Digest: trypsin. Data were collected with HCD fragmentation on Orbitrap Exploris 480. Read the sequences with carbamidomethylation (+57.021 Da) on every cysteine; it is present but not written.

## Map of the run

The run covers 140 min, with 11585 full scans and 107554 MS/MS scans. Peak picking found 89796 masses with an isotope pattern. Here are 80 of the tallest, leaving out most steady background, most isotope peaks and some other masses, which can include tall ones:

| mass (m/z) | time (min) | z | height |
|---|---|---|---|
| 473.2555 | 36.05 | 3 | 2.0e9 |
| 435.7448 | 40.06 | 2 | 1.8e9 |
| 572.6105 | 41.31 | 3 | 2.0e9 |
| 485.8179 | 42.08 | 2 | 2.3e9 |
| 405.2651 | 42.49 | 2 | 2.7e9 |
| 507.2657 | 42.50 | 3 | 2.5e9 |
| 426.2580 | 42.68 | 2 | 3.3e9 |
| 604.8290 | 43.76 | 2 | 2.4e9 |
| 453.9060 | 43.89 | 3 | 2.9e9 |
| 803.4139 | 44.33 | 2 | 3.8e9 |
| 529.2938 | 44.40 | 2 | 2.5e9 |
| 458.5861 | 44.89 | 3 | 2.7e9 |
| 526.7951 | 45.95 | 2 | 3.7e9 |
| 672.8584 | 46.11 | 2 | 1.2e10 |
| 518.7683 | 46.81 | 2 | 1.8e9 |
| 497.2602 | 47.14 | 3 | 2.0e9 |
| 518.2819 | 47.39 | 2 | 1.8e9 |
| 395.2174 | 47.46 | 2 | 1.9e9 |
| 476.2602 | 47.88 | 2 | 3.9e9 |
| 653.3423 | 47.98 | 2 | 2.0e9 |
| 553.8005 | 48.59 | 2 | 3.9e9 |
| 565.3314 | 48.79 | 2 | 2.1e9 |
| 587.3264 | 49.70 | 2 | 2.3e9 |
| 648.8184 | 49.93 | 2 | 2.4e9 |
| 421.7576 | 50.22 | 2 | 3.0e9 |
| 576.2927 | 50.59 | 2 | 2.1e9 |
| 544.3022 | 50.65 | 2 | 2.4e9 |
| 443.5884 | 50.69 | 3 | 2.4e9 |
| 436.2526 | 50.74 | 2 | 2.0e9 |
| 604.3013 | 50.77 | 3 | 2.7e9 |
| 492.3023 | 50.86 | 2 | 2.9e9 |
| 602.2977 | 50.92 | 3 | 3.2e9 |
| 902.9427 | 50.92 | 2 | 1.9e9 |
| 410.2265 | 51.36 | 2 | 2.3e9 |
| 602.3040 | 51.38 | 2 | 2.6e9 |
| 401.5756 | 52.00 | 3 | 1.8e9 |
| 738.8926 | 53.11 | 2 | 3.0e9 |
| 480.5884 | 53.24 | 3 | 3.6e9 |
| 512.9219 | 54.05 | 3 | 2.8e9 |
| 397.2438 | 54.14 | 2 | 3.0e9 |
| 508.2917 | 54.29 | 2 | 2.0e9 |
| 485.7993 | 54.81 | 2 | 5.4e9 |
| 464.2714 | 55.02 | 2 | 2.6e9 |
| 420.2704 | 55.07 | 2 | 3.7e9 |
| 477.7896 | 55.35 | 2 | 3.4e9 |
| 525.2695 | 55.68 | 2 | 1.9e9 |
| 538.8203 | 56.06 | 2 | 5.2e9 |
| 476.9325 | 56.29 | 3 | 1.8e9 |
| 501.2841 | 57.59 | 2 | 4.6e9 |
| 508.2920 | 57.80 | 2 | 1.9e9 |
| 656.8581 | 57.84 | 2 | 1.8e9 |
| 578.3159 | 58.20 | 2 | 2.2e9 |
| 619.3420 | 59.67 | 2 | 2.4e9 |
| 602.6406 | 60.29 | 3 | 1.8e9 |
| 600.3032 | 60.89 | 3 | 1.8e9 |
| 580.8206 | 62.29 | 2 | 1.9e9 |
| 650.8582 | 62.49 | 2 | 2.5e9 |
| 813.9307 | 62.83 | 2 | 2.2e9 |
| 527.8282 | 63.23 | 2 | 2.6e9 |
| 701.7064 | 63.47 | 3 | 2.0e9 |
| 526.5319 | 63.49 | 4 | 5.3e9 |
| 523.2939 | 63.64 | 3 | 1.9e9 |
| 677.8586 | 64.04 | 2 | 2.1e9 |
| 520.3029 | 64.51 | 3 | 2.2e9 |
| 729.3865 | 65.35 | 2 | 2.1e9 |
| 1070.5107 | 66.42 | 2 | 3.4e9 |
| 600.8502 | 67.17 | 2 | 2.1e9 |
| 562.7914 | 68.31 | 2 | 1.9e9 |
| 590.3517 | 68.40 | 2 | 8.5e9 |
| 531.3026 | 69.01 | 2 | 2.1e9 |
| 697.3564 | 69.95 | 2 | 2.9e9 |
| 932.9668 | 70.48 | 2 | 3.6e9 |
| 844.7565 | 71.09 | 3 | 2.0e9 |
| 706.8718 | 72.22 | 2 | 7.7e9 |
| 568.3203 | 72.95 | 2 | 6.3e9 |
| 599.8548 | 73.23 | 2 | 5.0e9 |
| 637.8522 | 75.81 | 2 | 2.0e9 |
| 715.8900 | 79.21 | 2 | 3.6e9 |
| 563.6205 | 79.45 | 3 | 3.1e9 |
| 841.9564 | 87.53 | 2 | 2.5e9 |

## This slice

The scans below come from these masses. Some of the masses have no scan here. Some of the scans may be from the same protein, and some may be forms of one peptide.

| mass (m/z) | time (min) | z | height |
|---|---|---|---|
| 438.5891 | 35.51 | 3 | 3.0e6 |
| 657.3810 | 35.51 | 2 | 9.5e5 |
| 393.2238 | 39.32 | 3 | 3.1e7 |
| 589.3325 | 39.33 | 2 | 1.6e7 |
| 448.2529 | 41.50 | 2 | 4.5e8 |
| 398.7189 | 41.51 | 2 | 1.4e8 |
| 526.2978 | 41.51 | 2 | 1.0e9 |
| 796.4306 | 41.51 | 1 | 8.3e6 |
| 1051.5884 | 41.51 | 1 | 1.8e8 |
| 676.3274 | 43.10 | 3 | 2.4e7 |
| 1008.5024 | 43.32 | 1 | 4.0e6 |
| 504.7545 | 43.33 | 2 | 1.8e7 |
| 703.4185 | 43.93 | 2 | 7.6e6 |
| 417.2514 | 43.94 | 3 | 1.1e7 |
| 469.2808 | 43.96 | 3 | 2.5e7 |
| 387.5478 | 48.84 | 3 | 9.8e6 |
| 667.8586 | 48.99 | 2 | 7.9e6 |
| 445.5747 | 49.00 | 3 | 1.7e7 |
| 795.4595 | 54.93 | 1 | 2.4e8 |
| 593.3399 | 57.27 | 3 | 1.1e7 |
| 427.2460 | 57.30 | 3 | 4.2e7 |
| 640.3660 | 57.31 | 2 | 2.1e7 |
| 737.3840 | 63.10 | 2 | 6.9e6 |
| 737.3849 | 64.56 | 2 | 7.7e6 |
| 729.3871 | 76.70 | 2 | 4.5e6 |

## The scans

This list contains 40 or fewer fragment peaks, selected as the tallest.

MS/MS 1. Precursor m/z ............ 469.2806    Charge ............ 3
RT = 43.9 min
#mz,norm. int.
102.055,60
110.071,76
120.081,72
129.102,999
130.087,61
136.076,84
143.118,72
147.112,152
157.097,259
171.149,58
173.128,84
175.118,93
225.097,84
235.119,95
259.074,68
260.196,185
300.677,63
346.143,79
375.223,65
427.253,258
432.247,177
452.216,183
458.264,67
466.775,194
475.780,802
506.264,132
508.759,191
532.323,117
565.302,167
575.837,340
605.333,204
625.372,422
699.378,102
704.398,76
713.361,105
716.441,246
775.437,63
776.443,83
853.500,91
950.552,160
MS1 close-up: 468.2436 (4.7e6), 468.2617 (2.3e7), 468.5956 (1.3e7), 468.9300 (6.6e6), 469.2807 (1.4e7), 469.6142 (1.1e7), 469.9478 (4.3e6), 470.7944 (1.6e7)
Fragment assignments: 175.12 is y1, 716.44 is y7, 853.50 is y8, 427.25 is y8++, 950.55 is y9, 475.78 is y9++, 532.32 is y10++, 575.84 is y11++, 625.37 is y12++, 157.10 is b2, 466.78 is y9-H2O++, 129.10 is a2, 235.12 is int. PH, 110.07 is imm. H
Rank 1: GVVSLPHGTGKVVR
ID confidence: 99%
Protein: Large ribosomal subunit protein uL1 (rplA, A0AAQ0RRW4, Bacteroides intestinalis)
Looks chimeric with: KKENGAAVVMDLK/3 at m/z 468.26, with 147.11 is y1, 260.20 is y2, 375.22 is y3, 506.26 is y4, 605.33 is y5, 699.38 is b7, 704.40 is y6, 775.44 is y7

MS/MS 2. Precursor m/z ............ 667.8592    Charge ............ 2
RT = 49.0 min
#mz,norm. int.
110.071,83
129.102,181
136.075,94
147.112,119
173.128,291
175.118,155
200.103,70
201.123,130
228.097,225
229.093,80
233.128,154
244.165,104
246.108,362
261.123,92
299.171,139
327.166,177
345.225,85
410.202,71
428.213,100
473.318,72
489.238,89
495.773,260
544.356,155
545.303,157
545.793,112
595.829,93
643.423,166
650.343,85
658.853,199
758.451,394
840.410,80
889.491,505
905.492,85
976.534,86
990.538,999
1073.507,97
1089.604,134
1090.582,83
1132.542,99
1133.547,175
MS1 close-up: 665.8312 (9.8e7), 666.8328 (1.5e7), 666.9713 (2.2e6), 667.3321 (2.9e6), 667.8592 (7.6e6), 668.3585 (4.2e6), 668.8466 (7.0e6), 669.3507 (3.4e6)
Fragment assignments: 175.12 is y1, 345.23 is y3, 473.32 is y4, 544.36 is y5, 643.42 is y6, 758.45 is y7, 889.49 is y8, 990.54 is y9, 495.77 is y9++, 1089.60 is y10, 545.30 is y10++, 595.83 is y11++, 246.11 is b3, 228.10 is b3-H2O, 327.17 is b4-H2O, 428.21 is b5-H2O, 658.85 is parent-H2O++, 173.13 is int. TV-CO, 201.12 is int. TV
Rank 1: SGTVTMDVAKAVR
ID confidence: 99%
Protein: Large ribosomal subunit protein uL1 (rplA, A0AAQ0RRW4, Bacteroides intestinalis)

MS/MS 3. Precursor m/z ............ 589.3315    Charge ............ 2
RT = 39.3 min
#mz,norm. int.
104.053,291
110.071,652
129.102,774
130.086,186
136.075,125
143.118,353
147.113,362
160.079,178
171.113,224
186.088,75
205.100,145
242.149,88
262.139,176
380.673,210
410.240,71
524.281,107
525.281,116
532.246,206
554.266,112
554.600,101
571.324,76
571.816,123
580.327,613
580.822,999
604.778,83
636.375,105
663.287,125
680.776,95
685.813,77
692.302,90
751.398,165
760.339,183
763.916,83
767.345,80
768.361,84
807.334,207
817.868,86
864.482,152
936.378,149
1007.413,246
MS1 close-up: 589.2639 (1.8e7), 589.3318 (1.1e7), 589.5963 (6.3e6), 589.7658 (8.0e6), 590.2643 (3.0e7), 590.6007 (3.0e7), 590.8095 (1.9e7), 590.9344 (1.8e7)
Fragment assignments: 147.11 is y1, 262.14 is y2, 636.38 is y5, 751.40 is y6, 864.48 is y7, 186.09 is b2, 129.10 is y1-H2O, 130.09 is y1-NH3, 410.24 is b4-NH3, 524.28 is b5-H2O, 580.33 is parent-H2O++, 580.82 is parent-NH3++
Rank 1: QGKIDFKVDK
ID confidence: 99%
Protein: Large ribosomal subunit protein uL1 (rplA, A0AAQ0RRW4, Bacteroides intestinalis)
Looks chimeric with: GLAEDATDEEK/2 at m/z 589.26, with 171.11 is b2, 242.15 is b3, 807.33 is y7, 936.38 is y8, 1007.41 is y9

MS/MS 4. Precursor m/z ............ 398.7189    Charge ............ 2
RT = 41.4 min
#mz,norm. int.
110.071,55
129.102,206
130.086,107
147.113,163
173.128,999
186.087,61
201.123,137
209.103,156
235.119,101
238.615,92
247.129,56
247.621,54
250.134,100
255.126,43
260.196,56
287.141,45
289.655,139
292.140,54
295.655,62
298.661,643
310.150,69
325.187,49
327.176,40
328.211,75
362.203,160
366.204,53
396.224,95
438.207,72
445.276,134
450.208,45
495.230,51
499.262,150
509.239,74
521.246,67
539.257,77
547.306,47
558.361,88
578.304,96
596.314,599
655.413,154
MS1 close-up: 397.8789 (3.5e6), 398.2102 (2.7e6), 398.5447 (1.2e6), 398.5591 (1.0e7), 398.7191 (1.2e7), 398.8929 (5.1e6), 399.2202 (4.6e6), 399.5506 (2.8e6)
Fragment assignments: 147.11 is y1, 362.20 is y4, 499.26 is y5, 250.13 is y5++, 596.31 is y6, 298.66 is y6++, 201.12 is b2, 129.10 is y1-H2O, 130.09 is y1-NH3, 578.30 is y6-H2O, 289.66 is y6-H2O++, 173.13 is a2, 235.12 is int. PH, 292.14 is int. PHG, 450.21 is int. PHGTG, 110.07 is imm. H
Rank 1: SLPHGTGK
ID confidence: 95%
Protein: Large ribosomal subunit protein uL1 (rplA, A0AAQ0RRW4, Bacteroides intestinalis)

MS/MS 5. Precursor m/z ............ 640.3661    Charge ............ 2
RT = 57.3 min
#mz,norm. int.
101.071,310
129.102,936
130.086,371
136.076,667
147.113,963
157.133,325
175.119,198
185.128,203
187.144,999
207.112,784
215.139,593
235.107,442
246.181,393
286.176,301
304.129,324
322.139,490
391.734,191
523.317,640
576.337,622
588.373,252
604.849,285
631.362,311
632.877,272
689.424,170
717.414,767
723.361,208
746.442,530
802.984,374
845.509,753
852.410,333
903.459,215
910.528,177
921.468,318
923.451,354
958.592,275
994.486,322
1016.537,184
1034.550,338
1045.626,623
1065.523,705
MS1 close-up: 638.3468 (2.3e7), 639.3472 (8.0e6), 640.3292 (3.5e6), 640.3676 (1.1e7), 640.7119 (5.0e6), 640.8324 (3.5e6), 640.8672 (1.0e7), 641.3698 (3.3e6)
Fragment assignments: 147.11 is y1, 246.18 is y2, 588.37 is y6, 717.41 is y7, 845.51 is y8, 958.59 is y9, 1045.63 is y10, 523.32 is y10++, 604.85 is y11++, 235.11 is b2, 322.14 is b3, 921.47 is b9, 1034.55 is b10, 129.10 is y1-H2O, 130.09 is y1-NH3, 286.18 is y6-NH3++, 304.13 is b3-H2O, 903.46 is b9-H2O, 1016.54 is b10-H2O, 207.11 is a2, 631.36 is parent-H2O++, 136.08 is imm. Y
Rank 1: AYSLKEAASLVK
ID confidence: 99%
Protein: Large ribosomal subunit protein uL1 (rplA, A0AAQ0RRW4, Bacteroides intestinalis)
Looks chimeric with: TLAAASSLGMTEK/2 at m/z 640.33, with 215.14 is b2, 852.41 is y8, 923.45 is y9, 994.49 is y10, 1065.52 is y11

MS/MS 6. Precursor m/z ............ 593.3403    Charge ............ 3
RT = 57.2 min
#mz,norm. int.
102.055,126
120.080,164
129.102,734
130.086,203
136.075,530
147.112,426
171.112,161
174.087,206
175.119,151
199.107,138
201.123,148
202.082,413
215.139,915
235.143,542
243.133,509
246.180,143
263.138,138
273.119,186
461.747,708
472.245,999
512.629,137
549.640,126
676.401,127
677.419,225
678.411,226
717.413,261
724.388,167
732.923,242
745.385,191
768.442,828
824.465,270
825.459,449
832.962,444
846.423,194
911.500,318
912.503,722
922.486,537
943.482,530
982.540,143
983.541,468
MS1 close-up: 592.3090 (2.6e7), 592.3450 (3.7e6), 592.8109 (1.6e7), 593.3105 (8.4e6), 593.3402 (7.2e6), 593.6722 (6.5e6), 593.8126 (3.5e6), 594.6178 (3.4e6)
Relative to scan 5, this peptide measures about 498.28 Da heavier. The peaks in common include scan 5's y1, y2 and y7.
Fragment assignments: 147.11 is y1, 246.18 is y2, 717.41 is y7, 732.92 is y14++, 768.44 is y15++, 512.63 is y15+++, 832.96 is y16++, 243.13 is b2, 129.10 is y1-H2O, 130.09 is y1-NH3, 215.14 is a2, 102.06 is imm. E, 136.08 is imm. Y
Rank 1: IEAGKAYSLKEAASLVK
ID confidence: 90%
Protein: Large ribosomal subunit protein uL1 (rplA, A0AAQ0RRW4, Bacteroides intestinalis)

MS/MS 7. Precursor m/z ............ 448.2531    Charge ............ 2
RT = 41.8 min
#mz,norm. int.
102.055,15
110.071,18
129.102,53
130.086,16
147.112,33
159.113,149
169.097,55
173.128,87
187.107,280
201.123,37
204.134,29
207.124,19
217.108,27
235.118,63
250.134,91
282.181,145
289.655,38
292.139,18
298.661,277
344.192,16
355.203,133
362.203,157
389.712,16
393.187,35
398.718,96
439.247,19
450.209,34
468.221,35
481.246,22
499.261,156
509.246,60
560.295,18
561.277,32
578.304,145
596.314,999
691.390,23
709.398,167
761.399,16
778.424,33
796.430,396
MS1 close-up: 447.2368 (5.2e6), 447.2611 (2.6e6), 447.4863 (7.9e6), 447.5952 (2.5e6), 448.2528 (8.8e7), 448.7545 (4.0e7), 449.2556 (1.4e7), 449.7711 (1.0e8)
Relative to scan 4, this peptide measures about 99.07 Da heavier. The two peak together, so the shorter may have broken off the longer in the ion source. The peaks in common include scan 4's y1, y4, y5, y5++, y6 and y6++.
Fragment assignments: 147.11 is y1, 204.13 is y2, 362.20 is y4, 499.26 is y5, 250.13 is y5++, 596.31 is y6, 298.66 is y6++, 709.40 is y7, 355.20 is y7++, 796.43 is y8, 398.72 is y8++, 187.11 is b2, 129.10 is y1-H2O, 130.09 is y1-NH3, 344.19 is y4-H2O, 481.25 is y5-H2O, 578.30 is y6-H2O, 289.66 is y6-H2O++, 691.39 is y7-H2O, 778.42 is y8-H2O, 389.71 is y8-H2O++, 169.10 is b2-H2O, 282.18 is b3-H2O, 159.11 is a2, 439.25 is parent-H2O++, 173.13 is int. SL-CO, 201.12 is int. SL, 207.12 is int. PH-CO, 235.12 is int. PH, 292.14 is int. PHG, 393.19 is int. PHGT, 450.21 is int. PHGTG, 110.07 is imm. H
Rank 1: VSLPHGTGK
ID confidence: 99%
Protein: Large ribosomal subunit protein uL1 (rplA, A0AAQ0RRW4, Bacteroides intestinalis)

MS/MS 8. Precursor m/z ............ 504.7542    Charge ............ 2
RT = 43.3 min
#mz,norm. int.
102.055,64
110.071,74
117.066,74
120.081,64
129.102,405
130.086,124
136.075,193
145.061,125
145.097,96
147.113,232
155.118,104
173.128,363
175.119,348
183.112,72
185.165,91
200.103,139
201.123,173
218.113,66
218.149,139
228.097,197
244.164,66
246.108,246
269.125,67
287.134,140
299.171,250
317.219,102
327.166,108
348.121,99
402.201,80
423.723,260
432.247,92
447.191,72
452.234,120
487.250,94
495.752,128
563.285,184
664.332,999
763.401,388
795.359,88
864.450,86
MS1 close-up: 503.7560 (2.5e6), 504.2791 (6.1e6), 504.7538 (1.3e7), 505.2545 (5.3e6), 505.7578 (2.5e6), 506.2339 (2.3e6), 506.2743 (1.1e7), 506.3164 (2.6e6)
Relative to scan 2, this peptide measures about 326.21 Da lighter. Shared peaks include scan 2's b3. Moved by the same mass: scan 2's y4 to 147.11 (y1 here), y5 to 218.15 (y2 here), y6 to 317.22 (y3 here), y7 to 432.25 (y4 here), y8 to 563.29 (y5 here).
Fragment assignments: 147.11 is y1, 218.15 is y2, 317.22 is y3, 432.25 is y4, 563.29 is y5, 664.33 is y6, 763.40 is y7, 864.45 is y8, 145.06 is b2, 246.11 is b3, 129.10 is y1-H2O, 130.09 is y1-NH3, 201.12 is y2-NH3, 423.72 is y8-H2O++, 452.23 is y9-H2O++, 228.10 is b3-H2O, 327.17 is b4-H2O, 117.07 is a2, 218.11 is a3, 495.75 is parent-H2O++, 348.12 is int. TMD, 447.19 is int. VTMD
Rank 1: SGTVTMDVAK
ID confidence: 99%
Protein: Large ribosomal subunit protein uL1 (rplA, A0AAQ0RRW4, Bacteroides intestinalis)

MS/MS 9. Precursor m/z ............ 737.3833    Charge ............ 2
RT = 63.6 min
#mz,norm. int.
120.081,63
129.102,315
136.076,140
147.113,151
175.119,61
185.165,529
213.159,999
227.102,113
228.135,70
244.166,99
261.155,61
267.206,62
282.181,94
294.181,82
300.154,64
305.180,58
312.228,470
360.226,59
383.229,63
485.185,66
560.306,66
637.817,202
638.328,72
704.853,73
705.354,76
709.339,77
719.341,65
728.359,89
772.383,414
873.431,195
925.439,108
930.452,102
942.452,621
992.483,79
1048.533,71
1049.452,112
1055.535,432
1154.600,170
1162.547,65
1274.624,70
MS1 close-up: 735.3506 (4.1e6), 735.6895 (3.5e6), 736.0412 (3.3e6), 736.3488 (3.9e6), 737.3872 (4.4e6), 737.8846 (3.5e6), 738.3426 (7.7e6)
Fragment assignments: no assignments
Rank 1: unassigned

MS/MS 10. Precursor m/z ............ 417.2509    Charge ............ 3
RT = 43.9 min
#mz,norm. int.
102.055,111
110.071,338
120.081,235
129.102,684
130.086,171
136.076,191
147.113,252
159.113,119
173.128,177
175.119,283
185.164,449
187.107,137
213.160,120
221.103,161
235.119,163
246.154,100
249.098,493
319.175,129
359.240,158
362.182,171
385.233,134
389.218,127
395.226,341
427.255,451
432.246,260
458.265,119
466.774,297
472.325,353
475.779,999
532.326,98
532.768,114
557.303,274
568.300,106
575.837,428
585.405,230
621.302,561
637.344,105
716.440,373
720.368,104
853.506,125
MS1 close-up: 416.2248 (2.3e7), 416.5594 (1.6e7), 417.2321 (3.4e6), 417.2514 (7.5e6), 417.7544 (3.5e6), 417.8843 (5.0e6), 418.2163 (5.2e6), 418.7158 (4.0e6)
Relative to scan 1, the neutral mass is about 156.09 Da lighter. The two peak together, so the shorter may have broken off the longer in the ion source. The peaks in common include scan 1's y1, y7, y8, y8++, y9++, y10++ and y11++.
Fragment assignments: 175.12 is y1, 716.44 is y7, 853.51 is y8, 427.26 is y8++, 475.78 is y9++, 532.33 is y10++, 575.84 is y11++, 187.11 is b2, 466.77 is y9-H2O++, 159.11 is a2, 110.07 is imm. H
Rank 1: VSLPHGTGKVVR
ID confidence: 99%
Protein: Large ribosomal subunit protein uL1 (rplA, A0AAQ0RRW4, Bacteroides intestinalis)

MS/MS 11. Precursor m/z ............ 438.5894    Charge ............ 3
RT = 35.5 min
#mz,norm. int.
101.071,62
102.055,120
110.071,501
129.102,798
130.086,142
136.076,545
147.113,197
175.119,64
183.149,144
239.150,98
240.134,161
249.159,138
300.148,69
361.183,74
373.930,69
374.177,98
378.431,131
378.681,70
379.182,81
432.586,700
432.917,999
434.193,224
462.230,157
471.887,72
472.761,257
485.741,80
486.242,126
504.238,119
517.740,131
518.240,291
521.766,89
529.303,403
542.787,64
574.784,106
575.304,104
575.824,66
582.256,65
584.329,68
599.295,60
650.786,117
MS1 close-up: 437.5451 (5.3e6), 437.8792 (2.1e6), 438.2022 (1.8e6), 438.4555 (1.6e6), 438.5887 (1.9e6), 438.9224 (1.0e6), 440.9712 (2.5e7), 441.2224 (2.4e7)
Fragment assignments: 147.11 is y1, 472.76 is y9++, 529.30 is y10++, 584.33 is b11++, 129.10 is y1-H2O, 130.09 is y1-NH3, 239.15 is b2-H2O, 240.13 is b2-NH3, 575.82 is b11-NH3++, 101.07 is a1, 432.59 is parent-H2O+++, 432.92 is parent-NH3+++, 102.06 is imm. E
Rank 1: QKLAAERIEAGK
ID confidence: 90%
Protein: Large ribosomal subunit protein uL1 (rplA, A0AAQ0RRW4, Bacteroides intestinalis)

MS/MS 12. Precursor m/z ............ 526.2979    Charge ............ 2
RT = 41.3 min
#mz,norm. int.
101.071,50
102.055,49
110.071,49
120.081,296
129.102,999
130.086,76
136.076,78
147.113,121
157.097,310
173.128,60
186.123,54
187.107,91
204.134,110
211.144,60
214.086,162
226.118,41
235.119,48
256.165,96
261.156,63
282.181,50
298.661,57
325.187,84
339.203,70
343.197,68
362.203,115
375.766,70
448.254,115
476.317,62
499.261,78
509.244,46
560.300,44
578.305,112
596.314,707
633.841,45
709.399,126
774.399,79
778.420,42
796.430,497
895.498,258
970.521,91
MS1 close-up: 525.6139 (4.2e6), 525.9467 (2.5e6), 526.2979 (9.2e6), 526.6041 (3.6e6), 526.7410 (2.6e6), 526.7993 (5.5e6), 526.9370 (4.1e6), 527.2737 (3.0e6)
Against scan 7, the neutral mass is about 156.09 Da heavier. The two peak together, so the shorter may have broken off the longer in the ion source. Shared peaks include scan 7's y1, y2, y4, y5, y6, y6++, y7 and y8. Shifted by that mass: scan 7's b2 to 343.20 (b4 here).
Fragment assignments: 147.11 is y1, 204.13 is y2, 362.20 is y4, 499.26 is y5, 596.31 is y6, 298.66 is y6++, 709.40 is y7, 796.43 is y8, 895.50 is y9, 448.25 is y9++, 157.10 is b2, 256.17 is b3, 343.20 is b4, 130.09 is y1-NH3, 186.12 is y2-H2O, 187.11 is y2-NH3, 578.31 is y6-H2O, 778.42 is y8-H2O, 325.19 is b4-H2O, 129.10 is a2, 211.14 is int. LP, 235.12 is int. PH, 110.07 is imm. H
Rank 1: GVVSLPHGTGK
ID confidence: 99%
Protein: Large ribosomal subunit protein uL1 (rplA, A0AAQ0RRW4, Bacteroides intestinalis)

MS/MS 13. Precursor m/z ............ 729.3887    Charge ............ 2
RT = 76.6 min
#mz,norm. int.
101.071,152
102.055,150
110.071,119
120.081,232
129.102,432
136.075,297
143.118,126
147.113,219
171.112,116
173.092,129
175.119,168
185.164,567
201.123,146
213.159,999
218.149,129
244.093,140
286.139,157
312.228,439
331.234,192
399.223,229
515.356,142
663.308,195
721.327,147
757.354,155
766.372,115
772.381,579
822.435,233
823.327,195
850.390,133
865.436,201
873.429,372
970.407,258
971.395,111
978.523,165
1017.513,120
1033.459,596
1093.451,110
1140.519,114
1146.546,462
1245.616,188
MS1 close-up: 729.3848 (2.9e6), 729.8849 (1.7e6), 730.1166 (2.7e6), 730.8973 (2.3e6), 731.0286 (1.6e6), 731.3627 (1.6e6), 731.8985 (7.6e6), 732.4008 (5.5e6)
Fragment assignments: 147.11 is y1, 218.15 is y2, 772.38 is y8, 873.43 is y9, 1033.46 is y10, 1146.55 is y11, 1245.62 is y12, 213.16 is b2, 312.23 is b3, 129.10 is y1-H2O, 201.12 is y2-NH3, 185.16 is a2, 102.06 is imm. E
Rank 1: VLVLCTPDAEAAAK
ID confidence: 99%
Protein: Large ribosomal subunit protein uL1 (rplA, A0AAQ0RRW4, Bacteroides intestinalis)

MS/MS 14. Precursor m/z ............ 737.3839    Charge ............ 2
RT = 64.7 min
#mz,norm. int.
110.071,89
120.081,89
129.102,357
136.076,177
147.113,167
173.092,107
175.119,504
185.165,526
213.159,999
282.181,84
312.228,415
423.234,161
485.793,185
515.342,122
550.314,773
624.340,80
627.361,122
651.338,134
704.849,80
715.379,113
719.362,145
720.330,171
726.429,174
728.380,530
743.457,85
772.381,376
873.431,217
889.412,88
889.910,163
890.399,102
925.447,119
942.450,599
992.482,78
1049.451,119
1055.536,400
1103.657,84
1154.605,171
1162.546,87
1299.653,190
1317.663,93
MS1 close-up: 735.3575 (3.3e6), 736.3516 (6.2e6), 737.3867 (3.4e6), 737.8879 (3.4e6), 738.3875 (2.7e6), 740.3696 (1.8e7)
Fragment assignments: no assignments
Rank 1: unknown

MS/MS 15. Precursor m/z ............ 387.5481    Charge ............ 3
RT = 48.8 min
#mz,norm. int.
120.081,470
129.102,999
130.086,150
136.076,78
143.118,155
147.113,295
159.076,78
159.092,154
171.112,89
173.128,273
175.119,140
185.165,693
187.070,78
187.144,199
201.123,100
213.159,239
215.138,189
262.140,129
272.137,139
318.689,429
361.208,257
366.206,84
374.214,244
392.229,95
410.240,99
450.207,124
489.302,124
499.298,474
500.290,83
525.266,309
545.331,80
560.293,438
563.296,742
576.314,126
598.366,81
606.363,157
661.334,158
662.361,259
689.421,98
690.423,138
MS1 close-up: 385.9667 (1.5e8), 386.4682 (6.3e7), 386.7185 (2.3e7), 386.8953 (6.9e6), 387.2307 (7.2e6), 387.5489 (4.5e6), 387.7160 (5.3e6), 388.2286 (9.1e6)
Fragment assignments: 147.11 is y1, 262.14 is y2, 361.21 is y3, 489.30 is y4, 318.69 is y5++, 410.24 is b4, 525.27 is b5, 129.10 is y1-H2O, 130.09 is y1-NH3, 392.23 is b4-H2O, 120.08 is imm. F
Rank 1: (pyro)-QGKIDFKVDK
ID confidence: 99%
Protein: Large ribosomal subunit protein uL1 (rplA, A0AAQ0RRW4, Bacteroides intestinalis)

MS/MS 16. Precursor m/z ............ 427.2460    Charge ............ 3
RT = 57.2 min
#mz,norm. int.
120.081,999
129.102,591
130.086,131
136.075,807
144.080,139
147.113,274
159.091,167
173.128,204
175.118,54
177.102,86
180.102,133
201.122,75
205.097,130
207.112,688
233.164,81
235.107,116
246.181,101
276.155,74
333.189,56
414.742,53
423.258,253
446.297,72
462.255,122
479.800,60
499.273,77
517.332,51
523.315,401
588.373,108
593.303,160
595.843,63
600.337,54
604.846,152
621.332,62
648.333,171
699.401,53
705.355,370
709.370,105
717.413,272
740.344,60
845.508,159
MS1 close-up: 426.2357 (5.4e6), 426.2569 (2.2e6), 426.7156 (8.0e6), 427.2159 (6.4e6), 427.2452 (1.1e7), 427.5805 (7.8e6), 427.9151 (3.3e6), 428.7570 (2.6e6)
Same neutral mass as scan 5, in a different charge state and at about the same time. Recurring here: that scan's b2, y1, y2, y6, y7, y8, y10++ and y11++.
Fragment assignments: 147.11 is y1, 246.18 is y2, 446.30 is y4, 517.33 is y5, 588.37 is y6, 717.41 is y7, 845.51 is y8, 423.26 is y8++, 479.80 is y9++, 523.32 is y10++, 604.85 is y11++, 235.11 is b2, 129.10 is y1-H2O, 130.09 is y1-NH3, 699.40 is y7-H2O, 414.74 is y8-NH3++, 595.84 is y11-H2O++, 207.11 is a2, 173.13 is int. SL-CO, 201.12 is int. SL, 136.08 is imm. Y
Rank 1: AYSLKEAASLVK
ID confidence: 99%
Protein: Large ribosomal subunit protein uL1 (rplA, A0AAQ0RRW4, Bacteroides intestinalis)

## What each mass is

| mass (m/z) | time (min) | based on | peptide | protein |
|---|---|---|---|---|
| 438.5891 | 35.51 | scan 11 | QKLAAERIEAGK | rplA |
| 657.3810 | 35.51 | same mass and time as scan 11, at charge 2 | QKLAAERIEAGK | rplA |
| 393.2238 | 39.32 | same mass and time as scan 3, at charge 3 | QGKIDFKVDK | rplA |
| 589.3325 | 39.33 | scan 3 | QGKIDFKVDK | rplA |
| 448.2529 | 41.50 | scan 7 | VSLPHGTGK | rplA |
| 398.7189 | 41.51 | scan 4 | SLPHGTGK | rplA |
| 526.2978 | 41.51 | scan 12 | GVVSLPHGTGK | rplA |
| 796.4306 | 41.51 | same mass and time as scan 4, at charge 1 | SLPHGTGK | rplA |
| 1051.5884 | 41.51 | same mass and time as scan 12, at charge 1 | GVVSLPHGTGK | rplA |
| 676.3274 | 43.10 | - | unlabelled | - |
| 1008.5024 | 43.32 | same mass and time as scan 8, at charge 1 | SGTVTMDVAK | rplA |
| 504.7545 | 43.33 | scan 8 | SGTVTMDVAK | rplA |
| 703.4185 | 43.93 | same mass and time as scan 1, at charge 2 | GVVSLPHGTGKVVR | rplA |
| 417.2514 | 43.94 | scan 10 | VSLPHGTGKVVR | rplA |
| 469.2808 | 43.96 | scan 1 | GVVSLPHGTGKVVR | rplA |
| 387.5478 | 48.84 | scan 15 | (pyro)-QGKIDFKVDK | rplA |
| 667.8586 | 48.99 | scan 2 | SGTVTMDVAKAVR | rplA |
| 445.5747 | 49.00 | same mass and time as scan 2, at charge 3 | SGTVTMDVAKAVR | rplA |
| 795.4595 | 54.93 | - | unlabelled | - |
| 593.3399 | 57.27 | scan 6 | IEAGKAYSLKEAASLVK | rplA |
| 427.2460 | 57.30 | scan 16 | AYSLKEAASLVK | rplA |
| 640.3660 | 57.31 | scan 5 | AYSLKEAASLVK | rplA |
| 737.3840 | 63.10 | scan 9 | unlabelled | - |
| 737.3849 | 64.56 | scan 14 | unlabelled | - |
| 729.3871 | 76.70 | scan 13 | VLVLCTPDAEAAAK | rplA |

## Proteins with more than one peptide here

- Scans 1, 2, 3, 4, 5, 6, 7, 8, 10, 11, 12, 13, 15 and 16: 12 peptides of Large ribosomal subunit protein uL1 (rplA, A0AAQ0RRW4, Bacteroides intestinalis). These scans cover residues 8-31, 61-88, 142-154 and 158-167 of its 232 residues.